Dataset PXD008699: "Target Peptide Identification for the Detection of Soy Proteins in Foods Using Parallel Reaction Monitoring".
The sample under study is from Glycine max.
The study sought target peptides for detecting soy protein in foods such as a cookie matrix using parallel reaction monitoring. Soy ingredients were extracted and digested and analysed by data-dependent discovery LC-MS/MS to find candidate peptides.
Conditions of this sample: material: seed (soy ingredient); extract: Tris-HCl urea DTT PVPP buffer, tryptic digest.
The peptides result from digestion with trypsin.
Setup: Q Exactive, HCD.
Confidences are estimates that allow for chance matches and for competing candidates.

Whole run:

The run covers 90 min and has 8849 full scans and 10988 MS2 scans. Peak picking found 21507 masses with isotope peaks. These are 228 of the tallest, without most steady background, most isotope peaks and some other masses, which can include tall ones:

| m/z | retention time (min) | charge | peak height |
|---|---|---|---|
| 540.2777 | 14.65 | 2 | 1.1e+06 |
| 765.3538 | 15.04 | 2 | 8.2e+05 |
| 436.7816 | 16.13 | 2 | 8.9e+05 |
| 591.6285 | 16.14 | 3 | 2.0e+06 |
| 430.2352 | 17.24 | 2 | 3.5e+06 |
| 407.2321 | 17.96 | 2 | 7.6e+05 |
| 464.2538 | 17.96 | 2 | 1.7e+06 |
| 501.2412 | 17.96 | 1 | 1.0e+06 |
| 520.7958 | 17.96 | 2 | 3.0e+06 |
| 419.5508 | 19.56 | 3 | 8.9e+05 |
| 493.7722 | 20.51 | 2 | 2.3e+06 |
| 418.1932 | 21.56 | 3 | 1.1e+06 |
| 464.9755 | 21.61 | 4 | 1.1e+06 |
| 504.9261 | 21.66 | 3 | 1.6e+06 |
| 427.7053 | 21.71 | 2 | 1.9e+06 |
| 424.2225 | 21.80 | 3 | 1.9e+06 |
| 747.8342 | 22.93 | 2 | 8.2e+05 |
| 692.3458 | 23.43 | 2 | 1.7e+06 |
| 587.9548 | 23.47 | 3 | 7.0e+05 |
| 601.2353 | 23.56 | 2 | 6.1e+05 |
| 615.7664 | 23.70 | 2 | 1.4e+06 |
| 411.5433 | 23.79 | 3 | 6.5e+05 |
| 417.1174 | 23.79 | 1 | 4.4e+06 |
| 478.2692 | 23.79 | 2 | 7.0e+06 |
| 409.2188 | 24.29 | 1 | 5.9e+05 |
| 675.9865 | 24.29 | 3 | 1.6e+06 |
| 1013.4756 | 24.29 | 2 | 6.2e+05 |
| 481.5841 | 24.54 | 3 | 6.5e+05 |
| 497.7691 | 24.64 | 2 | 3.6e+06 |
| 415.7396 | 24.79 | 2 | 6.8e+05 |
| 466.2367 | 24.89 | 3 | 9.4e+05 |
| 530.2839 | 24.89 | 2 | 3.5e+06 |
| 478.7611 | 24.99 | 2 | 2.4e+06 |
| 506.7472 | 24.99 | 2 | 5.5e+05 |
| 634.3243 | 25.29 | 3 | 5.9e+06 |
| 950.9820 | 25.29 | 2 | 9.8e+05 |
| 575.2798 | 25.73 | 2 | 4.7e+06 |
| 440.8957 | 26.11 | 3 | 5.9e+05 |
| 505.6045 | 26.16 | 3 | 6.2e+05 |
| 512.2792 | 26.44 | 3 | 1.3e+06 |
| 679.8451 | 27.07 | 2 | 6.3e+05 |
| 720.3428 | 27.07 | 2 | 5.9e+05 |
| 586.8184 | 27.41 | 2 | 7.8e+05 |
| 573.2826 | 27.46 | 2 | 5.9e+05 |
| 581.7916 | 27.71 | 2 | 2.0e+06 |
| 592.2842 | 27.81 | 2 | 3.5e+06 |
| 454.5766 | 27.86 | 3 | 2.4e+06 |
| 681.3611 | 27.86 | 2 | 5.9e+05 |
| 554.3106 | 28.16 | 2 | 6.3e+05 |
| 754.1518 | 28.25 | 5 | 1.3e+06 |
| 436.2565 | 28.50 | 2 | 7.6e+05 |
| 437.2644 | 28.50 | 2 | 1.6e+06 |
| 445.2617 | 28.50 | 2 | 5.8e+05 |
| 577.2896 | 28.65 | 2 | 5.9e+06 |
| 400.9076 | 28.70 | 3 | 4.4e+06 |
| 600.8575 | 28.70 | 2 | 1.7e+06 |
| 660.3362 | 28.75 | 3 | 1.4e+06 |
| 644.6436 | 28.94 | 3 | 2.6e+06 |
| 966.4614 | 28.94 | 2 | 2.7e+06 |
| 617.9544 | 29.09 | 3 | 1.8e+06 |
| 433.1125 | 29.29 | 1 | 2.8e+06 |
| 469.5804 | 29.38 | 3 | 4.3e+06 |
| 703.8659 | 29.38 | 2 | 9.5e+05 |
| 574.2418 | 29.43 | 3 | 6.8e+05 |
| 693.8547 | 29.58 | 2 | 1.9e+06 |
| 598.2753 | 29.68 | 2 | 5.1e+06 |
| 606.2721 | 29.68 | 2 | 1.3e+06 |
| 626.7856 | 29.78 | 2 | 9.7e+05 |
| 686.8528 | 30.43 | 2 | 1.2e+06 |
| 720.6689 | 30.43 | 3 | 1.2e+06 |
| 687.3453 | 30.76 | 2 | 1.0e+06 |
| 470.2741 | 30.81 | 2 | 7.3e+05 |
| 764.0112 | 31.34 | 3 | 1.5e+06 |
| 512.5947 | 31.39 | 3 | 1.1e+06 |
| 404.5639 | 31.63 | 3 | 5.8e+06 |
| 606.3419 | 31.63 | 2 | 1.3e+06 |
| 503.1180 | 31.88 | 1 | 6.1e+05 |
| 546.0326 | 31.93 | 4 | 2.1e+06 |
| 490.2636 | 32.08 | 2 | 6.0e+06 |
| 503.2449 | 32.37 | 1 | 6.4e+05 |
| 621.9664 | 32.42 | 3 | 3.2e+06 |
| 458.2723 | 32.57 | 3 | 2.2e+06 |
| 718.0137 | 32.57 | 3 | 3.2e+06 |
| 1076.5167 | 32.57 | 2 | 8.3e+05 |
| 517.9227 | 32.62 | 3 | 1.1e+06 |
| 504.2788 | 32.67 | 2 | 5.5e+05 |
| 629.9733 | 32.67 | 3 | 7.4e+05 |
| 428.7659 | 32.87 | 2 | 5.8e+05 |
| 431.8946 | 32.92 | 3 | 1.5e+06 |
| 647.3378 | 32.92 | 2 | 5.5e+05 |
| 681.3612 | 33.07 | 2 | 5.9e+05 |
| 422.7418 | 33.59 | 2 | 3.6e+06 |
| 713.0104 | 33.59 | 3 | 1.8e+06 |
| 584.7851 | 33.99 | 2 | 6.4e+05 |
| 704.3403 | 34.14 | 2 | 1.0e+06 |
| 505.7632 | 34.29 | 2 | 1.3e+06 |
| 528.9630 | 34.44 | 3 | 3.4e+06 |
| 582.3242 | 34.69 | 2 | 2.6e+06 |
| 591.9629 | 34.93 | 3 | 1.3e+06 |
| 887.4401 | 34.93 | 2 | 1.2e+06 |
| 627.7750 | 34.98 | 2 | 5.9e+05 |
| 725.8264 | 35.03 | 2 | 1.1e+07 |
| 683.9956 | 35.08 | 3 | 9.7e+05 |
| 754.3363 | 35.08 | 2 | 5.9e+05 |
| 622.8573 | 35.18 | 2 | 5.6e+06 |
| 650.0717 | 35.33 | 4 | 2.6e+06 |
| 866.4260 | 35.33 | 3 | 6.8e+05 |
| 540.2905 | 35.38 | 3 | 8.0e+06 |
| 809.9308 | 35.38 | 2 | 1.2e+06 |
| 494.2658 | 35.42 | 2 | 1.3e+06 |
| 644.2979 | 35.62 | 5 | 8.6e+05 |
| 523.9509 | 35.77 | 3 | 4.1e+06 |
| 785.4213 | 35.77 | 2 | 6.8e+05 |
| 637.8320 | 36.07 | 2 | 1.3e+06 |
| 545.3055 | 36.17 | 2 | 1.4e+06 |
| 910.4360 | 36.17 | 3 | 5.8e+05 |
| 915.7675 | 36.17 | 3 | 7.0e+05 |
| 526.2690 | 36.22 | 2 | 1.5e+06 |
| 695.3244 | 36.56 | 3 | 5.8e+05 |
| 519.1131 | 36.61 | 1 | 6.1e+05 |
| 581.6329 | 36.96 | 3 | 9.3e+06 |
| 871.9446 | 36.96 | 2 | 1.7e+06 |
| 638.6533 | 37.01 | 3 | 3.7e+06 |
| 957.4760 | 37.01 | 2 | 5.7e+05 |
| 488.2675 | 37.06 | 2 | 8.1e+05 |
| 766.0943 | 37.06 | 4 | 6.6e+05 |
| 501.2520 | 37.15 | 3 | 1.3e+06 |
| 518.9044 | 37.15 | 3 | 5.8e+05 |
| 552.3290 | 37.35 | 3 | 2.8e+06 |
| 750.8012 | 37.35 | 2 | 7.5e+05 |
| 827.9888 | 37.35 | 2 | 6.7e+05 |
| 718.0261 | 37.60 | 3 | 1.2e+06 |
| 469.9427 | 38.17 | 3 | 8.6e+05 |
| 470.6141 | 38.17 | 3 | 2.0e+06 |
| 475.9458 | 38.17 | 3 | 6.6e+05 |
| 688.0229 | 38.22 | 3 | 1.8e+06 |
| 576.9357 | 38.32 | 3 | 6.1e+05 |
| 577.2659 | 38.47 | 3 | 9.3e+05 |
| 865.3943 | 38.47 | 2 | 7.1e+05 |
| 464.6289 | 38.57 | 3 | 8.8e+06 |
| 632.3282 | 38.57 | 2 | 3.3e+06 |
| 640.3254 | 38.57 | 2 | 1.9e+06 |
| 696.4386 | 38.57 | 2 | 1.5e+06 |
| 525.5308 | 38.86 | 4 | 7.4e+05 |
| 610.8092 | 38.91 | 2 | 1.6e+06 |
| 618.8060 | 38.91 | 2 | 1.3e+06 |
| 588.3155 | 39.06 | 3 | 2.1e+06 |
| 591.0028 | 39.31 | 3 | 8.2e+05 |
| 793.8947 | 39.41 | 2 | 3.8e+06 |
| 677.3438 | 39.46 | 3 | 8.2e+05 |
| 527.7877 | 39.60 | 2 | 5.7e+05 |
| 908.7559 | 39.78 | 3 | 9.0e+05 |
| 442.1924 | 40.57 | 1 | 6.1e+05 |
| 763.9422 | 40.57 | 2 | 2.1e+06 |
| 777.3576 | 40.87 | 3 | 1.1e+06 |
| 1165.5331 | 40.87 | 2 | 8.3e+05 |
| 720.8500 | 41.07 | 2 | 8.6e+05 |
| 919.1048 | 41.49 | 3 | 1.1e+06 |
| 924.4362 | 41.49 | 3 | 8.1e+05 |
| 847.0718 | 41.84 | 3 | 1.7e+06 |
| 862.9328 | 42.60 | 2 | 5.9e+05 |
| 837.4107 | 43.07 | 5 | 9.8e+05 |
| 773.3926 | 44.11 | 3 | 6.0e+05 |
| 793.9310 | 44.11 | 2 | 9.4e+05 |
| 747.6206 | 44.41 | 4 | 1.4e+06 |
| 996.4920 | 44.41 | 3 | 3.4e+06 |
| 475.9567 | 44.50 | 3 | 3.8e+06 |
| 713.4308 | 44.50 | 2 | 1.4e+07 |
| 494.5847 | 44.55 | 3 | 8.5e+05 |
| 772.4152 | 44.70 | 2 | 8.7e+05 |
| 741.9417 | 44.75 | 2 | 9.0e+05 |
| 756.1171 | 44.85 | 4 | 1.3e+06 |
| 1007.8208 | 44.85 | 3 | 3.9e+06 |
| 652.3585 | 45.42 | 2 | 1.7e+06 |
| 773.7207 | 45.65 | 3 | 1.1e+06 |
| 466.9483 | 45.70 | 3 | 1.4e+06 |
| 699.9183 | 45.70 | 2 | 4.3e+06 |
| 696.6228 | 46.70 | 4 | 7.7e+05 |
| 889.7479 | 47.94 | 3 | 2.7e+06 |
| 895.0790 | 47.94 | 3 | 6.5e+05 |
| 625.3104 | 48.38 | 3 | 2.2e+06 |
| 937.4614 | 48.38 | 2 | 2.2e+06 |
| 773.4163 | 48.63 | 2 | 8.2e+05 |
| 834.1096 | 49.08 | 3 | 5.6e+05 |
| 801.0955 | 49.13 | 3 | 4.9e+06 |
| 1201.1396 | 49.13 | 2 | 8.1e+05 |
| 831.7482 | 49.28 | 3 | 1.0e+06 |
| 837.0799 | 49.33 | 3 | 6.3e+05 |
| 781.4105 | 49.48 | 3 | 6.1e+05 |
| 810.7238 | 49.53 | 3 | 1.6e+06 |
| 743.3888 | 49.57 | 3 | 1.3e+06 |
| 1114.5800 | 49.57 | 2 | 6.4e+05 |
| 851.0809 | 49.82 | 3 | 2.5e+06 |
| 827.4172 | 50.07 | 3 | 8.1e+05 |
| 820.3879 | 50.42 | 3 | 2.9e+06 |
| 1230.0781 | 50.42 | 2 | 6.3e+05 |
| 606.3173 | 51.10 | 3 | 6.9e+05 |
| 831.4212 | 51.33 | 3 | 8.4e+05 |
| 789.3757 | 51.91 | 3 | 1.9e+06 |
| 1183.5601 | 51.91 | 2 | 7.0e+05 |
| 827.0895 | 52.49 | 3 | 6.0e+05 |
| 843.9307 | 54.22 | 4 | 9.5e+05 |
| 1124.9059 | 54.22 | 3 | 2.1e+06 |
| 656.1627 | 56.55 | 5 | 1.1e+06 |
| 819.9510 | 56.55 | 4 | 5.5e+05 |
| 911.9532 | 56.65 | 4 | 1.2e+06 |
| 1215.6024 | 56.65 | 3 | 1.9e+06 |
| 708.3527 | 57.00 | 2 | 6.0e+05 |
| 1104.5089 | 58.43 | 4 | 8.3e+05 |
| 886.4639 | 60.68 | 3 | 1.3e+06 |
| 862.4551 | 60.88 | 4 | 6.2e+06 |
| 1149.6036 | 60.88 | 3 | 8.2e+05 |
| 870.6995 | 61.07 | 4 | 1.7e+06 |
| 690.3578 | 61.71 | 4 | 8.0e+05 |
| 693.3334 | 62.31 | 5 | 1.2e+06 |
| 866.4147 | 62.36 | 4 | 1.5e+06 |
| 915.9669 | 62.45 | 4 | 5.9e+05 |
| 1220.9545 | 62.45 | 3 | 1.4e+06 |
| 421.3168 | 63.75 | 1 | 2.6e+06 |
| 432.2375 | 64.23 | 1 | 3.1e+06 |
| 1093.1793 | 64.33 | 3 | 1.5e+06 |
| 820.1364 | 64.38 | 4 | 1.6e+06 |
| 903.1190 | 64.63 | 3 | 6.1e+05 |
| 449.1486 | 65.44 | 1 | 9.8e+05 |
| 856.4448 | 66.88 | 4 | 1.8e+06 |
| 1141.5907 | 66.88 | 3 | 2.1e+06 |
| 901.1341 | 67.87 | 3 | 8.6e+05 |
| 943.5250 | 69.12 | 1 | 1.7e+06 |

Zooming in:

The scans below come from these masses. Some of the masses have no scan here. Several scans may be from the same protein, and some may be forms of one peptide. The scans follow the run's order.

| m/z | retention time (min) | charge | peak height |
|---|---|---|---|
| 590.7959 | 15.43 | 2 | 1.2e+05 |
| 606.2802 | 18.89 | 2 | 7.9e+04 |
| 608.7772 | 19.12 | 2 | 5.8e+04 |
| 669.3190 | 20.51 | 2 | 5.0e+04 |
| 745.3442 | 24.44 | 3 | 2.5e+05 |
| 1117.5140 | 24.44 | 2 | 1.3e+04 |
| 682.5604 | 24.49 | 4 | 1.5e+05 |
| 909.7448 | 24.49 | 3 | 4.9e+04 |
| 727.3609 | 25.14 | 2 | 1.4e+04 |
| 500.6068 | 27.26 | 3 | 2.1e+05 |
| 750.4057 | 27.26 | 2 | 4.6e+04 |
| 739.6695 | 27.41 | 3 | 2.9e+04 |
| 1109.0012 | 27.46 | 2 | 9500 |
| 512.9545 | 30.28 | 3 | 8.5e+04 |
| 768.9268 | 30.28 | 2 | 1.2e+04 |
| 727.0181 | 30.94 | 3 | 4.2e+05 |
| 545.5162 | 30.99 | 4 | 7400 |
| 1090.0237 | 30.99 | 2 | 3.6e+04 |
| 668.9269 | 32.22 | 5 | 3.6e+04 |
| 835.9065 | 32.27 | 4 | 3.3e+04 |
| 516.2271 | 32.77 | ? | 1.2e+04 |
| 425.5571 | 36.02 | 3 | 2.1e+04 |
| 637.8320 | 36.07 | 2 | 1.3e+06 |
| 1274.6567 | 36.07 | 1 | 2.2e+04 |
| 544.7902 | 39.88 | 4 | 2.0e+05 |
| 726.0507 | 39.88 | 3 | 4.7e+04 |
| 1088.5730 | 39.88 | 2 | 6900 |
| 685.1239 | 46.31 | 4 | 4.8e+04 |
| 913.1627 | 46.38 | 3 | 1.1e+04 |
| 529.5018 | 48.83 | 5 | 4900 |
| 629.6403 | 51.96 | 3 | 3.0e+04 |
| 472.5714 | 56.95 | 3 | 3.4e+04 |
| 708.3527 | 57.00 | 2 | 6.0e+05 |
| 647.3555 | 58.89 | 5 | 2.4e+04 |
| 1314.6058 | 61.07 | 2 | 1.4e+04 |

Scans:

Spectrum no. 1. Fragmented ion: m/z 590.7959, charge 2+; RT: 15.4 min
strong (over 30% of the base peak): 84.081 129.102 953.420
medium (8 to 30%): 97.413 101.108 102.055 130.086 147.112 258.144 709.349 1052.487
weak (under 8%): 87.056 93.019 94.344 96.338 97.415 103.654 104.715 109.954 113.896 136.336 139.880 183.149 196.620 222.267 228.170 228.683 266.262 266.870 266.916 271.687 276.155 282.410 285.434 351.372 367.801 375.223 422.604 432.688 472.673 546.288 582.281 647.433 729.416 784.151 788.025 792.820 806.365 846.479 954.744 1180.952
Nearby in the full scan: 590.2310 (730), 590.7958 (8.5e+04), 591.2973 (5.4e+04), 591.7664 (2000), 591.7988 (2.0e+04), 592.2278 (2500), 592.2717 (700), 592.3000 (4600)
Call: KVDEYGNVEK 99%
Protein: Dehydrin (GLYMA_09G185500, K7LEQ5)
Fragment matches:
84.081: imm(K-NH3)
87.056: imm(N)
101.108: a1
102.055: imm(E)
129.102: y1-H2O
130.086: y1-NH3
147.112: y1
228.170: b2
258.144: y2-H2O
276.155: y2
375.223: y3
546.288: y5
582.281: precursor-NH3^2
709.349: y6
806.365: b7
953.420: y8
1052.487: y9

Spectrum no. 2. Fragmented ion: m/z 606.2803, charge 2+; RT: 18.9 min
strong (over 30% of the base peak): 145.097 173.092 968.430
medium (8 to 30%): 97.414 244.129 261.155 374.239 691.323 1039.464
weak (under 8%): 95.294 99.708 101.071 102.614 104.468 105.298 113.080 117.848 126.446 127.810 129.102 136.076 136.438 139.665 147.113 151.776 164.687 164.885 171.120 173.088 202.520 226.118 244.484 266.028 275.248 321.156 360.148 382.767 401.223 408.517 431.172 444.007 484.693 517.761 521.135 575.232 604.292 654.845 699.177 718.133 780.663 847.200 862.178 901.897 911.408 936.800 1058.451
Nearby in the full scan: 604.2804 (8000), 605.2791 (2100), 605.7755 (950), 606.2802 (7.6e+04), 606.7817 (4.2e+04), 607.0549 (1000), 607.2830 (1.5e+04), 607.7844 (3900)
Call: TAAGGYSDDINK 99%
Protein: Dehydrin (GLYMA_09G185500, K7LEQ5)
Fragment matches:
129.102: y1-H2O
136.076: imm(Y)
145.097: a2
147.113: y1
173.092: b2
226.118: b3-H2O
244.129: b3
261.155: y2
374.239: y3
604.292: y5
691.323: y6
911.408: y8
968.430: y9
1039.464: y10

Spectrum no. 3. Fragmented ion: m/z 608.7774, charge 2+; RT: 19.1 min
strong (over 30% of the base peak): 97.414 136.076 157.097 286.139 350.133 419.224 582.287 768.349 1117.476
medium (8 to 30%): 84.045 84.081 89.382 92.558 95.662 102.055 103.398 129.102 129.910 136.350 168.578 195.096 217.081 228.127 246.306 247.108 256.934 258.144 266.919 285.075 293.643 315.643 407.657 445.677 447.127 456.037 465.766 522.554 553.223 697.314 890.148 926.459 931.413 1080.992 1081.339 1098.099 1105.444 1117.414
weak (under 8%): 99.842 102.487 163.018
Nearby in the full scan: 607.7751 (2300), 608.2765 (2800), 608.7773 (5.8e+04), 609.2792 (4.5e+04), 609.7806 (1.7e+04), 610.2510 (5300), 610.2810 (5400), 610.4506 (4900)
Call: VGEYADYGSQK 99%
Protein: Late embryogenesis abundant protein ECP63-like domain-containing protein (LOC100786618, I1L957)
Fragment matches:
84.045: imm(E-H2O)
84.081: imm(K-NH3)
102.055: imm(E)
129.102: a2
136.076: imm(Y)
157.097: b2
258.144: a3
286.139: b3
350.133: internal GEY
419.224: y4
582.287: y5
697.314: y6
768.349: y7
931.413: y8
1117.476: y10

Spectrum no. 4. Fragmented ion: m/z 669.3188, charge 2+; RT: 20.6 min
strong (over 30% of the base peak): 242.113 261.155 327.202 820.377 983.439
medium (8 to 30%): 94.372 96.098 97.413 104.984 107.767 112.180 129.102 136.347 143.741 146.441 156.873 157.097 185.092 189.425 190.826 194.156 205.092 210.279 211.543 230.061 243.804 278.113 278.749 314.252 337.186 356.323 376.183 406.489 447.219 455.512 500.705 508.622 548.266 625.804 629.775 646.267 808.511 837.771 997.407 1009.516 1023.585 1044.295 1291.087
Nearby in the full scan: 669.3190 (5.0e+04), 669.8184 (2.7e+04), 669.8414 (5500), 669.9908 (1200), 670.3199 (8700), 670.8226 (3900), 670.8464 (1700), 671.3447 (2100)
Call: SPGIYNSATADNK 99%
Protein: Late embryogenesis abundant protein ECP63-like domain-containing protein (LOC100786618, I1L957)
Fragment matches:
129.102: y1-H2O
157.097: a2
185.092: b2
242.113: b3
261.155: y2
278.113: internal YN
337.186: b4-H2O
376.183: y3
447.219: y4
548.266: y5
625.804: y12^2
820.377: y8
983.439: y9

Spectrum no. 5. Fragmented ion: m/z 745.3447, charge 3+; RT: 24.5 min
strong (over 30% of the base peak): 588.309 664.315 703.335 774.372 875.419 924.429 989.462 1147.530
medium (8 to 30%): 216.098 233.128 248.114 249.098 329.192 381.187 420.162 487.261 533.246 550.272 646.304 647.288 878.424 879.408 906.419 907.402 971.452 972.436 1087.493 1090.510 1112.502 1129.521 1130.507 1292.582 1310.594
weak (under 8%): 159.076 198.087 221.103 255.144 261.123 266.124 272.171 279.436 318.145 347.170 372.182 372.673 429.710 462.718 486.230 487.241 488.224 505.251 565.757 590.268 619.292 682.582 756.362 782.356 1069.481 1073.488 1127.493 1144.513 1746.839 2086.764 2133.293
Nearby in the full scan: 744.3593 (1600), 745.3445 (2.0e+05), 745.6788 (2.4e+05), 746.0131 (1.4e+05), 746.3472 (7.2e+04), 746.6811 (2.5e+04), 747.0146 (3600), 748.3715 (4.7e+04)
Call: QHGNIGGPYYGTNTADTGTGPR 99%
Protein: Dehydrin (GLYMA_09G185500, K7LEQ5)
Fragment matches:
159.076: internal GT
198.087: internal TN-H2O
216.098: internal TN
233.128: internal PY-CO
248.114: b2-H2O
249.098: b2-NH3
255.144: y2-NH3
261.123: internal PY
266.124: b2
272.171: y2
318.145: internal GPY
329.192: y3
372.182: b8-H2O^2
372.673: b8-NH3^2
381.187: b8^2
420.162: b4-NH3
462.718: b9^2
486.230: y10-H2O^2
487.261: y5
533.246: b5-NH3
550.272: b5
565.757: y12-NH3^2
588.309: y6
590.268: b6-NH3
646.304: b7-H2O
647.288: b7-NH3
664.315: b7
703.335: y7
756.362: y8-H2O
774.372: y8
875.419: y9
906.419: b9-H2O
907.402: b9-NH3
924.429: b9
971.452: y10-H2O
972.436: y10-NH3
989.462: y10
1069.481: b10-H2O
1073.488: y11-NH3
1087.493: b10
1090.510: y11
1127.493: b11-NH3
1129.521: y12-H2O
1130.507: y12-NH3
1144.513: b11
1147.530: y12
1292.582: y13-H2O
1310.594: y13

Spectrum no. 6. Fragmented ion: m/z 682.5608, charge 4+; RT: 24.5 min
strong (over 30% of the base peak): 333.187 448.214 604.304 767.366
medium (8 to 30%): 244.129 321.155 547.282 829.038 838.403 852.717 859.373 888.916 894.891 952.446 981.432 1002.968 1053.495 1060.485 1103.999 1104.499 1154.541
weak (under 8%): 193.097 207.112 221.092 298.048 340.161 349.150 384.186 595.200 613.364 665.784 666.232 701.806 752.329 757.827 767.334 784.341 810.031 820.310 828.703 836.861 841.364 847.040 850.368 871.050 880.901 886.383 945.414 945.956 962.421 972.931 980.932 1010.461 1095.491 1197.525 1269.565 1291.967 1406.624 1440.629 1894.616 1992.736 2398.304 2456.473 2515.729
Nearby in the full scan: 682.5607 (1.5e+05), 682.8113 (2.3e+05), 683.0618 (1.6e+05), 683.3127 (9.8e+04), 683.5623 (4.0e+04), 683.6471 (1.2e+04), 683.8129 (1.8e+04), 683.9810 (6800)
Call: TAAGGYSDDINKQHDTTNAYGVDTGR 99%
Protein: Dehydrin (GLYMA_09G185500, K7LEQ5)
Fragment matches:
193.097: internal GY-CO
221.092: internal GY
244.129: b3
333.187: y3
340.161: b5-H2O
349.150: internal NAY
384.186: y7^2
448.214: y4
547.282: y5
604.304: y6
767.366: y7
820.310: b9-H2O
828.703: y23^3
829.038: y23^3+i
838.403: y8
888.916: y16^2
945.414: b18^2
952.446: y9
980.932: b19^2
981.432: b19^2+i
1002.968: y18^2
1053.495: y10
1060.485: y19^2
1095.491: y20-NH3^2
1103.999: y20^2
1104.499: y20^2+i
1154.541: y11
1269.565: y12
1406.624: y13

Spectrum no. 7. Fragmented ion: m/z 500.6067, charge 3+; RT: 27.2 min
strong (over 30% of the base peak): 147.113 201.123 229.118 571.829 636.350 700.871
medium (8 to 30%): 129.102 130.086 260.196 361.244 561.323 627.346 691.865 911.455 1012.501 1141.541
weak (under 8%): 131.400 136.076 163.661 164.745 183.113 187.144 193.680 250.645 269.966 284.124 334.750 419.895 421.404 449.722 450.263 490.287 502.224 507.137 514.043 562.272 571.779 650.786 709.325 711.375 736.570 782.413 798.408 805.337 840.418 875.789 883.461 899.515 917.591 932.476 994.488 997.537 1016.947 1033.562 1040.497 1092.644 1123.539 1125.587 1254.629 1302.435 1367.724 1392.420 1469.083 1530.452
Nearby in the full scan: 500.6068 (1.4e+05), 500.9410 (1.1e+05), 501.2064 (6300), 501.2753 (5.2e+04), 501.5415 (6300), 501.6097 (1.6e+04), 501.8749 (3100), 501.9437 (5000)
Call: VEESRPGAIAETLK 99%
Protein: Late embryogenesis abundant protein ECP63-like domain-containing protein (LOC100786618, I1L957)
Fragment matches:
129.102: y1-H2O
130.086: y1-NH3
147.113: y1
201.123: a2
229.118: b2
260.196: y2
361.244: y3
450.263: y9^2
490.287: y4
502.224: internal EESR
561.323: y5
571.829: y11^2
627.346: y12-H2O^2
636.350: y12^2
691.865: y13-H2O^2
700.871: y13^2
899.515: y9

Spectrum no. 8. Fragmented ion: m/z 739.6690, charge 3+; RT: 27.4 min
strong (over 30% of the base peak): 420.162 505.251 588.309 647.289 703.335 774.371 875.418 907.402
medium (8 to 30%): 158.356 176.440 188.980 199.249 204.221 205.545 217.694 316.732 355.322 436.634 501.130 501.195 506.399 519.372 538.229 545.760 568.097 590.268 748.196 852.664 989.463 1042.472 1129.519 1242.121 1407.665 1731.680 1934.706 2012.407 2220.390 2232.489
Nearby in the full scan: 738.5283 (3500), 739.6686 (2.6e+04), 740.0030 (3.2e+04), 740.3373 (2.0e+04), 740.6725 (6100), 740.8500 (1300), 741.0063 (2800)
Against scan 5, the neutral mass is about 17.03 Da lighter. Recurring here: that scan's y6, y7, y8, y9 and y10. Moved by the same mass: scan 5's b7 to 647.289, b9 to 907.402.
Call: (pyro)-QHGNIGGPYYGTNTADTGTGPR 90%
Protein: Dehydrin (GLYMA_09G185500, K7LEQ5)
Fragment matches:
420.162: b4
545.760: y11^2
588.309: y6
590.268: b6
647.289: b7
703.335: y7
774.371: y8
875.418: y9
907.402: b9
989.463: y10
1129.519: y12-H2O

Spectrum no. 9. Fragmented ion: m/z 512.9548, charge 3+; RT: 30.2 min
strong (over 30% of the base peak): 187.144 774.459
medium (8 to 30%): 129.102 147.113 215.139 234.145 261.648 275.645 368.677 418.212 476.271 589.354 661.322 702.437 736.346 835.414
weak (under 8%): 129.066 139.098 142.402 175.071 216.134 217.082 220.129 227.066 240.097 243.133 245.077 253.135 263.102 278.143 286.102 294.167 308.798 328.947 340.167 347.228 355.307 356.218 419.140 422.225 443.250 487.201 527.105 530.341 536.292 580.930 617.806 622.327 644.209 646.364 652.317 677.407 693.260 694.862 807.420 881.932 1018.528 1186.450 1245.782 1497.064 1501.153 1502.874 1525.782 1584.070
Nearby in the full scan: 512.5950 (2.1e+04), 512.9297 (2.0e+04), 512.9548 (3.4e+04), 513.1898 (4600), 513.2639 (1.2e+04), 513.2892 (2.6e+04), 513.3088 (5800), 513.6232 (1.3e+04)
Call: RHQQEGVILELSK 99%
Protein: Cupin type-1 domain-containing protein (GLYMA_10G246500, A0A0R0HYM3)
Fragment matches:
129.102: y1-H2O
147.113: y1
216.134: y2-H2O
234.145: y2
275.645: b4^2
294.167: b2
340.167: b5^2
347.228: y3
356.218: internal ILE
368.677: b6^2
418.212: b7^2
422.225: b3
443.250: internal LELS
476.271: y4
589.354: y5
661.322: b5-H2O
702.437: y6
736.346: b6
807.420: a7
835.414: b7

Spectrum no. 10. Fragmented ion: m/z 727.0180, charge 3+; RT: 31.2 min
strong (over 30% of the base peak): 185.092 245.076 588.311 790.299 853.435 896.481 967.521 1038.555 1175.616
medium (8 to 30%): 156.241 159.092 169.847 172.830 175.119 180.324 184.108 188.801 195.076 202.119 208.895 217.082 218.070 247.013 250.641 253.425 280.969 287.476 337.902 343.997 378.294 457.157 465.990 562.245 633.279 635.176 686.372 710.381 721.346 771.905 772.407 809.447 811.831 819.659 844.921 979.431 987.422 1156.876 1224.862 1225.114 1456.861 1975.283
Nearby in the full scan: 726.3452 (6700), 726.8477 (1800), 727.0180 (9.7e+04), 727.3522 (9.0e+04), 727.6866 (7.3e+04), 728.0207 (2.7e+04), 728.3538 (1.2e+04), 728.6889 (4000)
Call: QTDEYGNPVHAASVTYVATR 99%
Protein: Dehydrin (GLYMA_09G185500, K7LEQ5)
Fragment matches:
175.119: y1
202.119: a2
217.082: internal TD
245.076: internal DE
457.157: b4-NH3
562.245: b10-H2O^2
588.311: y11^2
633.279: b12-H2O^2
686.372: y13^2
710.381: y6
721.346: precursor-NH3^3
771.905: y15^2
772.407: y15^2+i
790.299: b7-H2O
809.447: y7
844.921: y16-NH3^2
853.435: y16^2
896.481: y8
967.521: y9
1038.555: y10
1175.616: y11

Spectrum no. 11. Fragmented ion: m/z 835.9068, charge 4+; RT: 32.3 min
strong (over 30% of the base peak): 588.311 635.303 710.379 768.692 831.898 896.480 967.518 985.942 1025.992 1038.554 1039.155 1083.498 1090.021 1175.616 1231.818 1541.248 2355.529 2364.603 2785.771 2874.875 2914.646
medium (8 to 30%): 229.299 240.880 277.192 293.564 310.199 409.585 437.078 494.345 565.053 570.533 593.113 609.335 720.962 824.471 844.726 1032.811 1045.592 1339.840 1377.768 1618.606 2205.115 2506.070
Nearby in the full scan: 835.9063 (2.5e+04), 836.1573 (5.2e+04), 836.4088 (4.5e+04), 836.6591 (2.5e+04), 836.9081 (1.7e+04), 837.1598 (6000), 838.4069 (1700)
Compared with scan 10, the neutral mass is about 1161.57 Da heavier. Recurring here: scan 10's y6, y8, y9, y10, y11 and y11^2.
Call: KVDEYGNVEKQTDEYGNPVHAASVTYVATR 90%
Protein: Dehydrin (GLYMA_09G185500, K7LEQ5)
Fragment matches:
588.311: y11^2
609.335: y5
635.303: b5
710.379: y6
844.726: b23^3
896.480: y8
967.518: y9
1025.992: y19^2
1038.554: y10
1083.498: b19^2
1090.021: y20^2
1175.616: y11

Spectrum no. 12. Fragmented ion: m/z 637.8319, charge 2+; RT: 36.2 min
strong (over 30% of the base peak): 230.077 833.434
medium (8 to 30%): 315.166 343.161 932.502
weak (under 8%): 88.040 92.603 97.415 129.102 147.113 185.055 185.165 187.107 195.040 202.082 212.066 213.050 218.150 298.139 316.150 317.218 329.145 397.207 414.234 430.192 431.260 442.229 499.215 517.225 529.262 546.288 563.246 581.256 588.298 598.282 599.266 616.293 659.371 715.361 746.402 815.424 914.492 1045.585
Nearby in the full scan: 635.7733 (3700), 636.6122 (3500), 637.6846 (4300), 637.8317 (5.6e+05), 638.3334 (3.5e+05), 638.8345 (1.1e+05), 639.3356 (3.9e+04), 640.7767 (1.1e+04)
Call: DNIVSSLDNVAK 99%
Protein: Sucrose-binding protein (SBP, Q04672)
Fragment matches:
88.040: a1
129.102: y1-H2O
147.113: y1
187.107: internal VS
202.082: a2
212.066: b2-H2O
213.050: b2-NH3
218.150: y2
230.077: b2
298.139: internal SLD-H2O
315.166: a3
316.150: internal SLD
317.218: y3
329.145: internal DNV
343.161: b3
414.234: y4-NH3
430.192: internal SLDN
431.260: y4
442.229: b4
529.262: b5
546.288: y5
588.298: a6
598.282: b6-H2O
599.266: b6-NH3
616.293: b6
659.371: y6
746.402: y7
815.424: y8-H2O
833.434: y8
914.492: y9-H2O
932.502: y9
1045.585: y10

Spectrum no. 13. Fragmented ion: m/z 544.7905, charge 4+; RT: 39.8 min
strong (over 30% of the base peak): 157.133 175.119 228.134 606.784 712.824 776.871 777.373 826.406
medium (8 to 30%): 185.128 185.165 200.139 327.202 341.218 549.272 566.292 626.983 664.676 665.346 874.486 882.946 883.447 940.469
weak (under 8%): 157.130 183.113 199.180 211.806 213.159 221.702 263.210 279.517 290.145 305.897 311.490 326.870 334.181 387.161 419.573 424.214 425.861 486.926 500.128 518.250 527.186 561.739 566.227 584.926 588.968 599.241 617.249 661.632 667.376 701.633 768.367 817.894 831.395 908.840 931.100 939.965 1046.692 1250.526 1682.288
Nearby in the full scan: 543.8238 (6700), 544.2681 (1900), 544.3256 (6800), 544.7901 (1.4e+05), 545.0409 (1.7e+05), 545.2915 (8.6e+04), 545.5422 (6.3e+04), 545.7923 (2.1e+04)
Call: ALINLVKPDDRDPYYLDR 99%
Protein: Cupin type-1 domain-containing protein (GLYMA_10G246500, A0A0R0HYM3)
Fragment matches:
157.133: a2
175.119: y1
185.128: b2
185.165: internal LV-CO
200.139: internal IN-CO
213.159: internal LV
228.134: internal IN
290.145: y2
327.202: internal NLV
341.218: internal LIN
387.161: internal DDR
518.250: y12^3
549.272: y8^2
566.292: y4
588.968: y14^3
599.241: internal PDDRD
606.784: y9^2
626.983: y15^3
664.676: y16^3
712.824: y11^2
776.871: y12^2
777.373: y12^2+i
817.894: y13-NH3^2
826.406: y6
882.946: y14^2
883.447: y14^2+i
939.965: y15^2

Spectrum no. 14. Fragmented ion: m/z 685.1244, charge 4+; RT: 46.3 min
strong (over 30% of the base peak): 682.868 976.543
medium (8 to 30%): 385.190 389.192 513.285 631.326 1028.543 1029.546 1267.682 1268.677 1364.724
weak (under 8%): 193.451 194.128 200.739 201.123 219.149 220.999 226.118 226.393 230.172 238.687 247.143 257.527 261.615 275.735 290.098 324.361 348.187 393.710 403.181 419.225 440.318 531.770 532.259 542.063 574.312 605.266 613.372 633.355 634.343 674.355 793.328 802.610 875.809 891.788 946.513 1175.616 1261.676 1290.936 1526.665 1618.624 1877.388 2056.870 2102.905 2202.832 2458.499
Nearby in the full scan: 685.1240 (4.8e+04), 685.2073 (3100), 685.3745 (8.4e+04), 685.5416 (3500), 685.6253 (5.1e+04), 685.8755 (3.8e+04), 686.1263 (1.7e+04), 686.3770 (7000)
Call: ISSDLKPGMVFVVPPGHPFVTIASNK 85%; alternatively anything else 15%
Protein: Sucrose-binding protein (SBP, Q04672)
Fragment matches:
201.123: b2
219.149: internal VF-CO
247.143: internal VF
290.098: internal SSD
348.187: y3
385.190: internal PGMV
389.192: internal PPGH
403.181: b4
419.225: y4
532.259: internal PGMVF
631.326: internal PGMVFV
633.355: y6
634.343: y12^2
674.355: y13-NH3^2
682.868: y13^2
976.543: y9
1028.543: b10
1029.546: b10+i
1175.616: b11
1267.682: y12
1268.677: y12+i
1364.724: y13

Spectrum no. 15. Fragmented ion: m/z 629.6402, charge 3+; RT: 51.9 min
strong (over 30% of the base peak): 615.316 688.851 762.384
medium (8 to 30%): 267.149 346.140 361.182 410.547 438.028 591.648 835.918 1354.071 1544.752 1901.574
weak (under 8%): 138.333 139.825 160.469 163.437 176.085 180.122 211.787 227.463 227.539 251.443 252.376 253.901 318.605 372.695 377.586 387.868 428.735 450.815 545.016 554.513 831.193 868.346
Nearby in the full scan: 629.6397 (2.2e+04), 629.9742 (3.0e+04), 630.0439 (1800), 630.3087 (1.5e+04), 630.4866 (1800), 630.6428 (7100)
Call: ESFFFPFELPREE(cam)R 35%; alternatively anything else 65%
Protein: Sucrose-binding protein (SBP, Q04672), if the peptide is right
Fragment matches:
346.140: b3-H2O
361.182: y2
428.735: y6^2
615.316: y9^2
688.851: y10^2
762.384: y11^2
835.918: y12^2

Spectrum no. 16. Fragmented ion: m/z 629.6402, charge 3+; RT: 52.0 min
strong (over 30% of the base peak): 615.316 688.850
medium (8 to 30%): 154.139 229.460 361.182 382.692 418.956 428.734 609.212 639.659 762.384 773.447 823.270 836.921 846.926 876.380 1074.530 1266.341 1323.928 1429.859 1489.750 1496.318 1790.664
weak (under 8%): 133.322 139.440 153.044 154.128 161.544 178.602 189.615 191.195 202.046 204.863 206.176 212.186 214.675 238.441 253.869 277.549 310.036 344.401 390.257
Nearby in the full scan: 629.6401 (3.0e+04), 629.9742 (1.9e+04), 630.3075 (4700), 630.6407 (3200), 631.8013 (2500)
Call: ESFFFPFELPREE(cam)R 35%; alternatively anything else 65%
Protein: Sucrose-binding protein (SBP, Q04672), if the peptide is right
Fragment matches:
361.182: y2
428.734: y6^2
615.316: y9^2
688.850: y10^2
762.384: y11^2

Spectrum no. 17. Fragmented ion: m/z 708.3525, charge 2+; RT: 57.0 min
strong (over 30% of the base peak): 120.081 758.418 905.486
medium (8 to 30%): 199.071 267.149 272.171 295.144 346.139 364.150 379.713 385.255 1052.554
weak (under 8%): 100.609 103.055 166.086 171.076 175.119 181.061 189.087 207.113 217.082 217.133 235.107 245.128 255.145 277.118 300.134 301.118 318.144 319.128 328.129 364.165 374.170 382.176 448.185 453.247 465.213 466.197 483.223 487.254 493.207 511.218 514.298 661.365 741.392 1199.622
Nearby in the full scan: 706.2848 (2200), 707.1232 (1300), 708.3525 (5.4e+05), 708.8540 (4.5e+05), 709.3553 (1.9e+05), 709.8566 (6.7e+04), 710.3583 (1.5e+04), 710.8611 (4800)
Call: ESFFFPFELPR 99%
Protein: Sucrose-binding protein (SBP, Q04672)
Fragment matches:
120.081: imm(F)
175.119: y1
189.087: a2
199.071: b2-H2O
207.113: internal SF-CO
217.082: b2
217.133: internal FP-CO
235.107: internal SF
245.128: internal FP
255.145: y2-NH3
267.149: internal FF-CO
272.171: y2
277.118: internal FE
295.144: internal FF
346.139: b3-H2O
364.150: b3
364.165: internal SFF-H2O
374.170: internal PFE
379.713: y6^2
382.176: internal SFF
385.255: y3
453.247: y7^2
483.223: a4
487.254: internal PFEL
493.207: b4-H2O
511.218: b4
514.298: y4
661.365: y5
741.392: y6-NH3
758.418: y6
905.486: y7
1052.554: y8
1199.622: y9

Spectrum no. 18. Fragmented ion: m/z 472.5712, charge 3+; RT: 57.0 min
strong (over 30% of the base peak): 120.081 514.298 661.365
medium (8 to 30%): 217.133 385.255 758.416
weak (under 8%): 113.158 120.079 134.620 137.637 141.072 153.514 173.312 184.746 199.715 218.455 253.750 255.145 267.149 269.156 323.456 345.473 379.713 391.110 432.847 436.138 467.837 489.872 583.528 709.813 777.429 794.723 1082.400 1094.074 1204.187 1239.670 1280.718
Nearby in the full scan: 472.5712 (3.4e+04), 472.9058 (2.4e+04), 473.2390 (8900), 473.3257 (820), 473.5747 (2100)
Same neutral mass as scan 17, at another charge and at about the same time. Recurring here: that scan's y3, y4, y5, y6 and y6^2.
Call: ESFFFPFELPR 90%
Protein: Sucrose-binding protein (SBP, Q04672)
Fragment matches:
120.081: imm(F)
255.145: y2-NH3
379.713: y6^2
385.255: y3
514.298: y4
661.365: y5
758.416: y6

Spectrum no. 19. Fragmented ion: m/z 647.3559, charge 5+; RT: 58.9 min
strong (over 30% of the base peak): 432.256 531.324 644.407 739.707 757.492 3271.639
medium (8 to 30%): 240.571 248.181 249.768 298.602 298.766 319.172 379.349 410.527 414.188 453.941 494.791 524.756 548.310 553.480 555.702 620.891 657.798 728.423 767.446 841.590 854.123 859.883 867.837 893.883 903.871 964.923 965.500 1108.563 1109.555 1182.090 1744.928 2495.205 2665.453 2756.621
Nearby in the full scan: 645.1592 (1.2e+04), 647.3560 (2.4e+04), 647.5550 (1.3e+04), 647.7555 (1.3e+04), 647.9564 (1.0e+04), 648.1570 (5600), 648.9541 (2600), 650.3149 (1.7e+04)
Call: VVELM(ox)AKPNTLFLPHHADADFLLLVLSGR 90%
Protein: Cupin type-1 domain-containing protein (GLYMA_10G246500, A0A0R0HYM3)
Fragment matches:
319.172: y3
432.256: y4
531.324: y5
644.407: y6
757.492: y7
1108.563: b20^2
1182.090: b21^2

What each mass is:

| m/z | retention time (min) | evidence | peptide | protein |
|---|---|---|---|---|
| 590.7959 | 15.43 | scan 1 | KVDEYGNVEK | Dehydrin (K7LEQ5) |
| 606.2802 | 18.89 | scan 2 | TAAGGYSDDINK | Dehydrin (K7LEQ5) |
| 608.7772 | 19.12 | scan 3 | VGEYADYGSQK | Late embryogenesis abundant protein ECP63-like domain-containing protein (I1L957) |
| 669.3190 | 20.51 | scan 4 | SPGIYNSATADNK | Late embryogenesis abundant protein ECP63-like domain-containing protein (I1L957) |
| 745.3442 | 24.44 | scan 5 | QHGNIGGPYYGTNTADTGTGPR | Dehydrin (K7LEQ5) |
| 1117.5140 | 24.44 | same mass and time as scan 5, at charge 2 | QHGNIGGPYYGTNTADTGTGPR | Dehydrin (K7LEQ5) |
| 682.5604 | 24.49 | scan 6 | TAAGGYSDDINKQHDTTNAYGVDTGR | Dehydrin (K7LEQ5) |
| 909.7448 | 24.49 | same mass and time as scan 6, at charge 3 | TAAGGYSDDINKQHDTTNAYGVDTGR | Dehydrin (K7LEQ5) |
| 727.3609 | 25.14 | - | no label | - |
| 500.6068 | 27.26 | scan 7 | VEESRPGAIAETLK | Late embryogenesis abundant protein ECP63-like domain-containing protein (I1L957) |
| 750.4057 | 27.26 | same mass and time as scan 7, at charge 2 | VEESRPGAIAETLK | Late embryogenesis abundant protein ECP63-like domain-containing protein (I1L957) |
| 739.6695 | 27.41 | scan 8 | (pyro)-QHGNIGGPYYGTNTADTGTGPR | Dehydrin (K7LEQ5) |
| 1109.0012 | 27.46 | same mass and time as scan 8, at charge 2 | (pyro)-QHGNIGGPYYGTNTADTGTGPR | Dehydrin (K7LEQ5) |
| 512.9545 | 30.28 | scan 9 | RHQQEGVILELSK | Cupin type-1 domain-containing protein (A0A0R0HYM3) |
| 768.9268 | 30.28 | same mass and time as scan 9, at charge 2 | RHQQEGVILELSK | Cupin type-1 domain-containing protein (A0A0R0HYM3) |
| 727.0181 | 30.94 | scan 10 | QTDEYGNPVHAASVTYVATR | Dehydrin (K7LEQ5) |
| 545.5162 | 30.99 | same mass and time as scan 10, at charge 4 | QTDEYGNPVHAASVTYVATR | Dehydrin (K7LEQ5) |
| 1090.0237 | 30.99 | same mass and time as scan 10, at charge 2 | QTDEYGNPVHAASVTYVATR | Dehydrin (K7LEQ5) |
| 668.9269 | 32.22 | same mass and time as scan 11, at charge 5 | KVDEYGNVEKQTDEYGNPVHAASVTYVATR | Dehydrin (K7LEQ5) |
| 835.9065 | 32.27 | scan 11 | KVDEYGNVEKQTDEYGNPVHAASVTYVATR | Dehydrin (K7LEQ5) |
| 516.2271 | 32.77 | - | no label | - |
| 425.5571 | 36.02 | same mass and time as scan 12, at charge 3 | DNIVSSLDNVAK | SBP |
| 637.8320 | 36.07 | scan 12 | DNIVSSLDNVAK | SBP |
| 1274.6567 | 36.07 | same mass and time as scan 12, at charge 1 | DNIVSSLDNVAK | SBP |
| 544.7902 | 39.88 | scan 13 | ALINLVKPDDRDPYYLDR | Cupin type-1 domain-containing protein (A0A0R0HYM3) |
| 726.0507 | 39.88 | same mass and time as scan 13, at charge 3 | ALINLVKPDDRDPYYLDR | Cupin type-1 domain-containing protein (A0A0R0HYM3) |
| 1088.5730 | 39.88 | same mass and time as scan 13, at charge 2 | ALINLVKPDDRDPYYLDR | Cupin type-1 domain-containing protein (A0A0R0HYM3) |
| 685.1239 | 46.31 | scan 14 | ISSDLKPGMVFVVPPGHPFVTIASNK | SBP |
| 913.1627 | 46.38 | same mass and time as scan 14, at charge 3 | ISSDLKPGMVFVVPPGHPFVTIASNK | SBP |
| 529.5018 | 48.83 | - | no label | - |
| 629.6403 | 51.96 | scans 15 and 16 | ESFFFPFELPREE(cam)R (only a guess) | SBP, if the peptide is right |
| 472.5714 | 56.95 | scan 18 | ESFFFPFELPR | SBP |
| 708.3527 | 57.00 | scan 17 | ESFFFPFELPR | SBP |
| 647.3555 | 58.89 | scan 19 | VVELM(ox)AKPNTLFLPHHADADFLLLVLSGR | Cupin type-1 domain-containing protein (A0A0R0HYM3) |
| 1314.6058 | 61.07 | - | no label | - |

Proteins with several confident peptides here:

- Scans 1, 2, 5, 6, 8, 10 and 11: 6 peptides of Dehydrin (GLYMA_09G185500, K7LEQ5). These scans cover residues 41-96 and 153-174 of its 253 residues.
- Scans 3, 4 and 7: 3 peptides of Late embryogenesis abundant protein ECP63-like domain-containing protein (LOC100786618, I1L957). These scans cover residues 117-129, 134-144 and 406-419 of its 449 residues.
- Scans 9, 13 and 19: 3 peptides of Cupin type-1 domain-containing protein (GLYMA_10G246500, A0A0R0HYM3). These scans cover residues 232-278 and 361-373 of its 596 residues.
- Scans 12, 14, 17 and 18: 3 peptides of Sucrose-binding protein (SBP, Q04672). These scans cover residues 406-431, 455-466 and 505-515 of its 524 residues. Scans 15 and 16 may belong here too.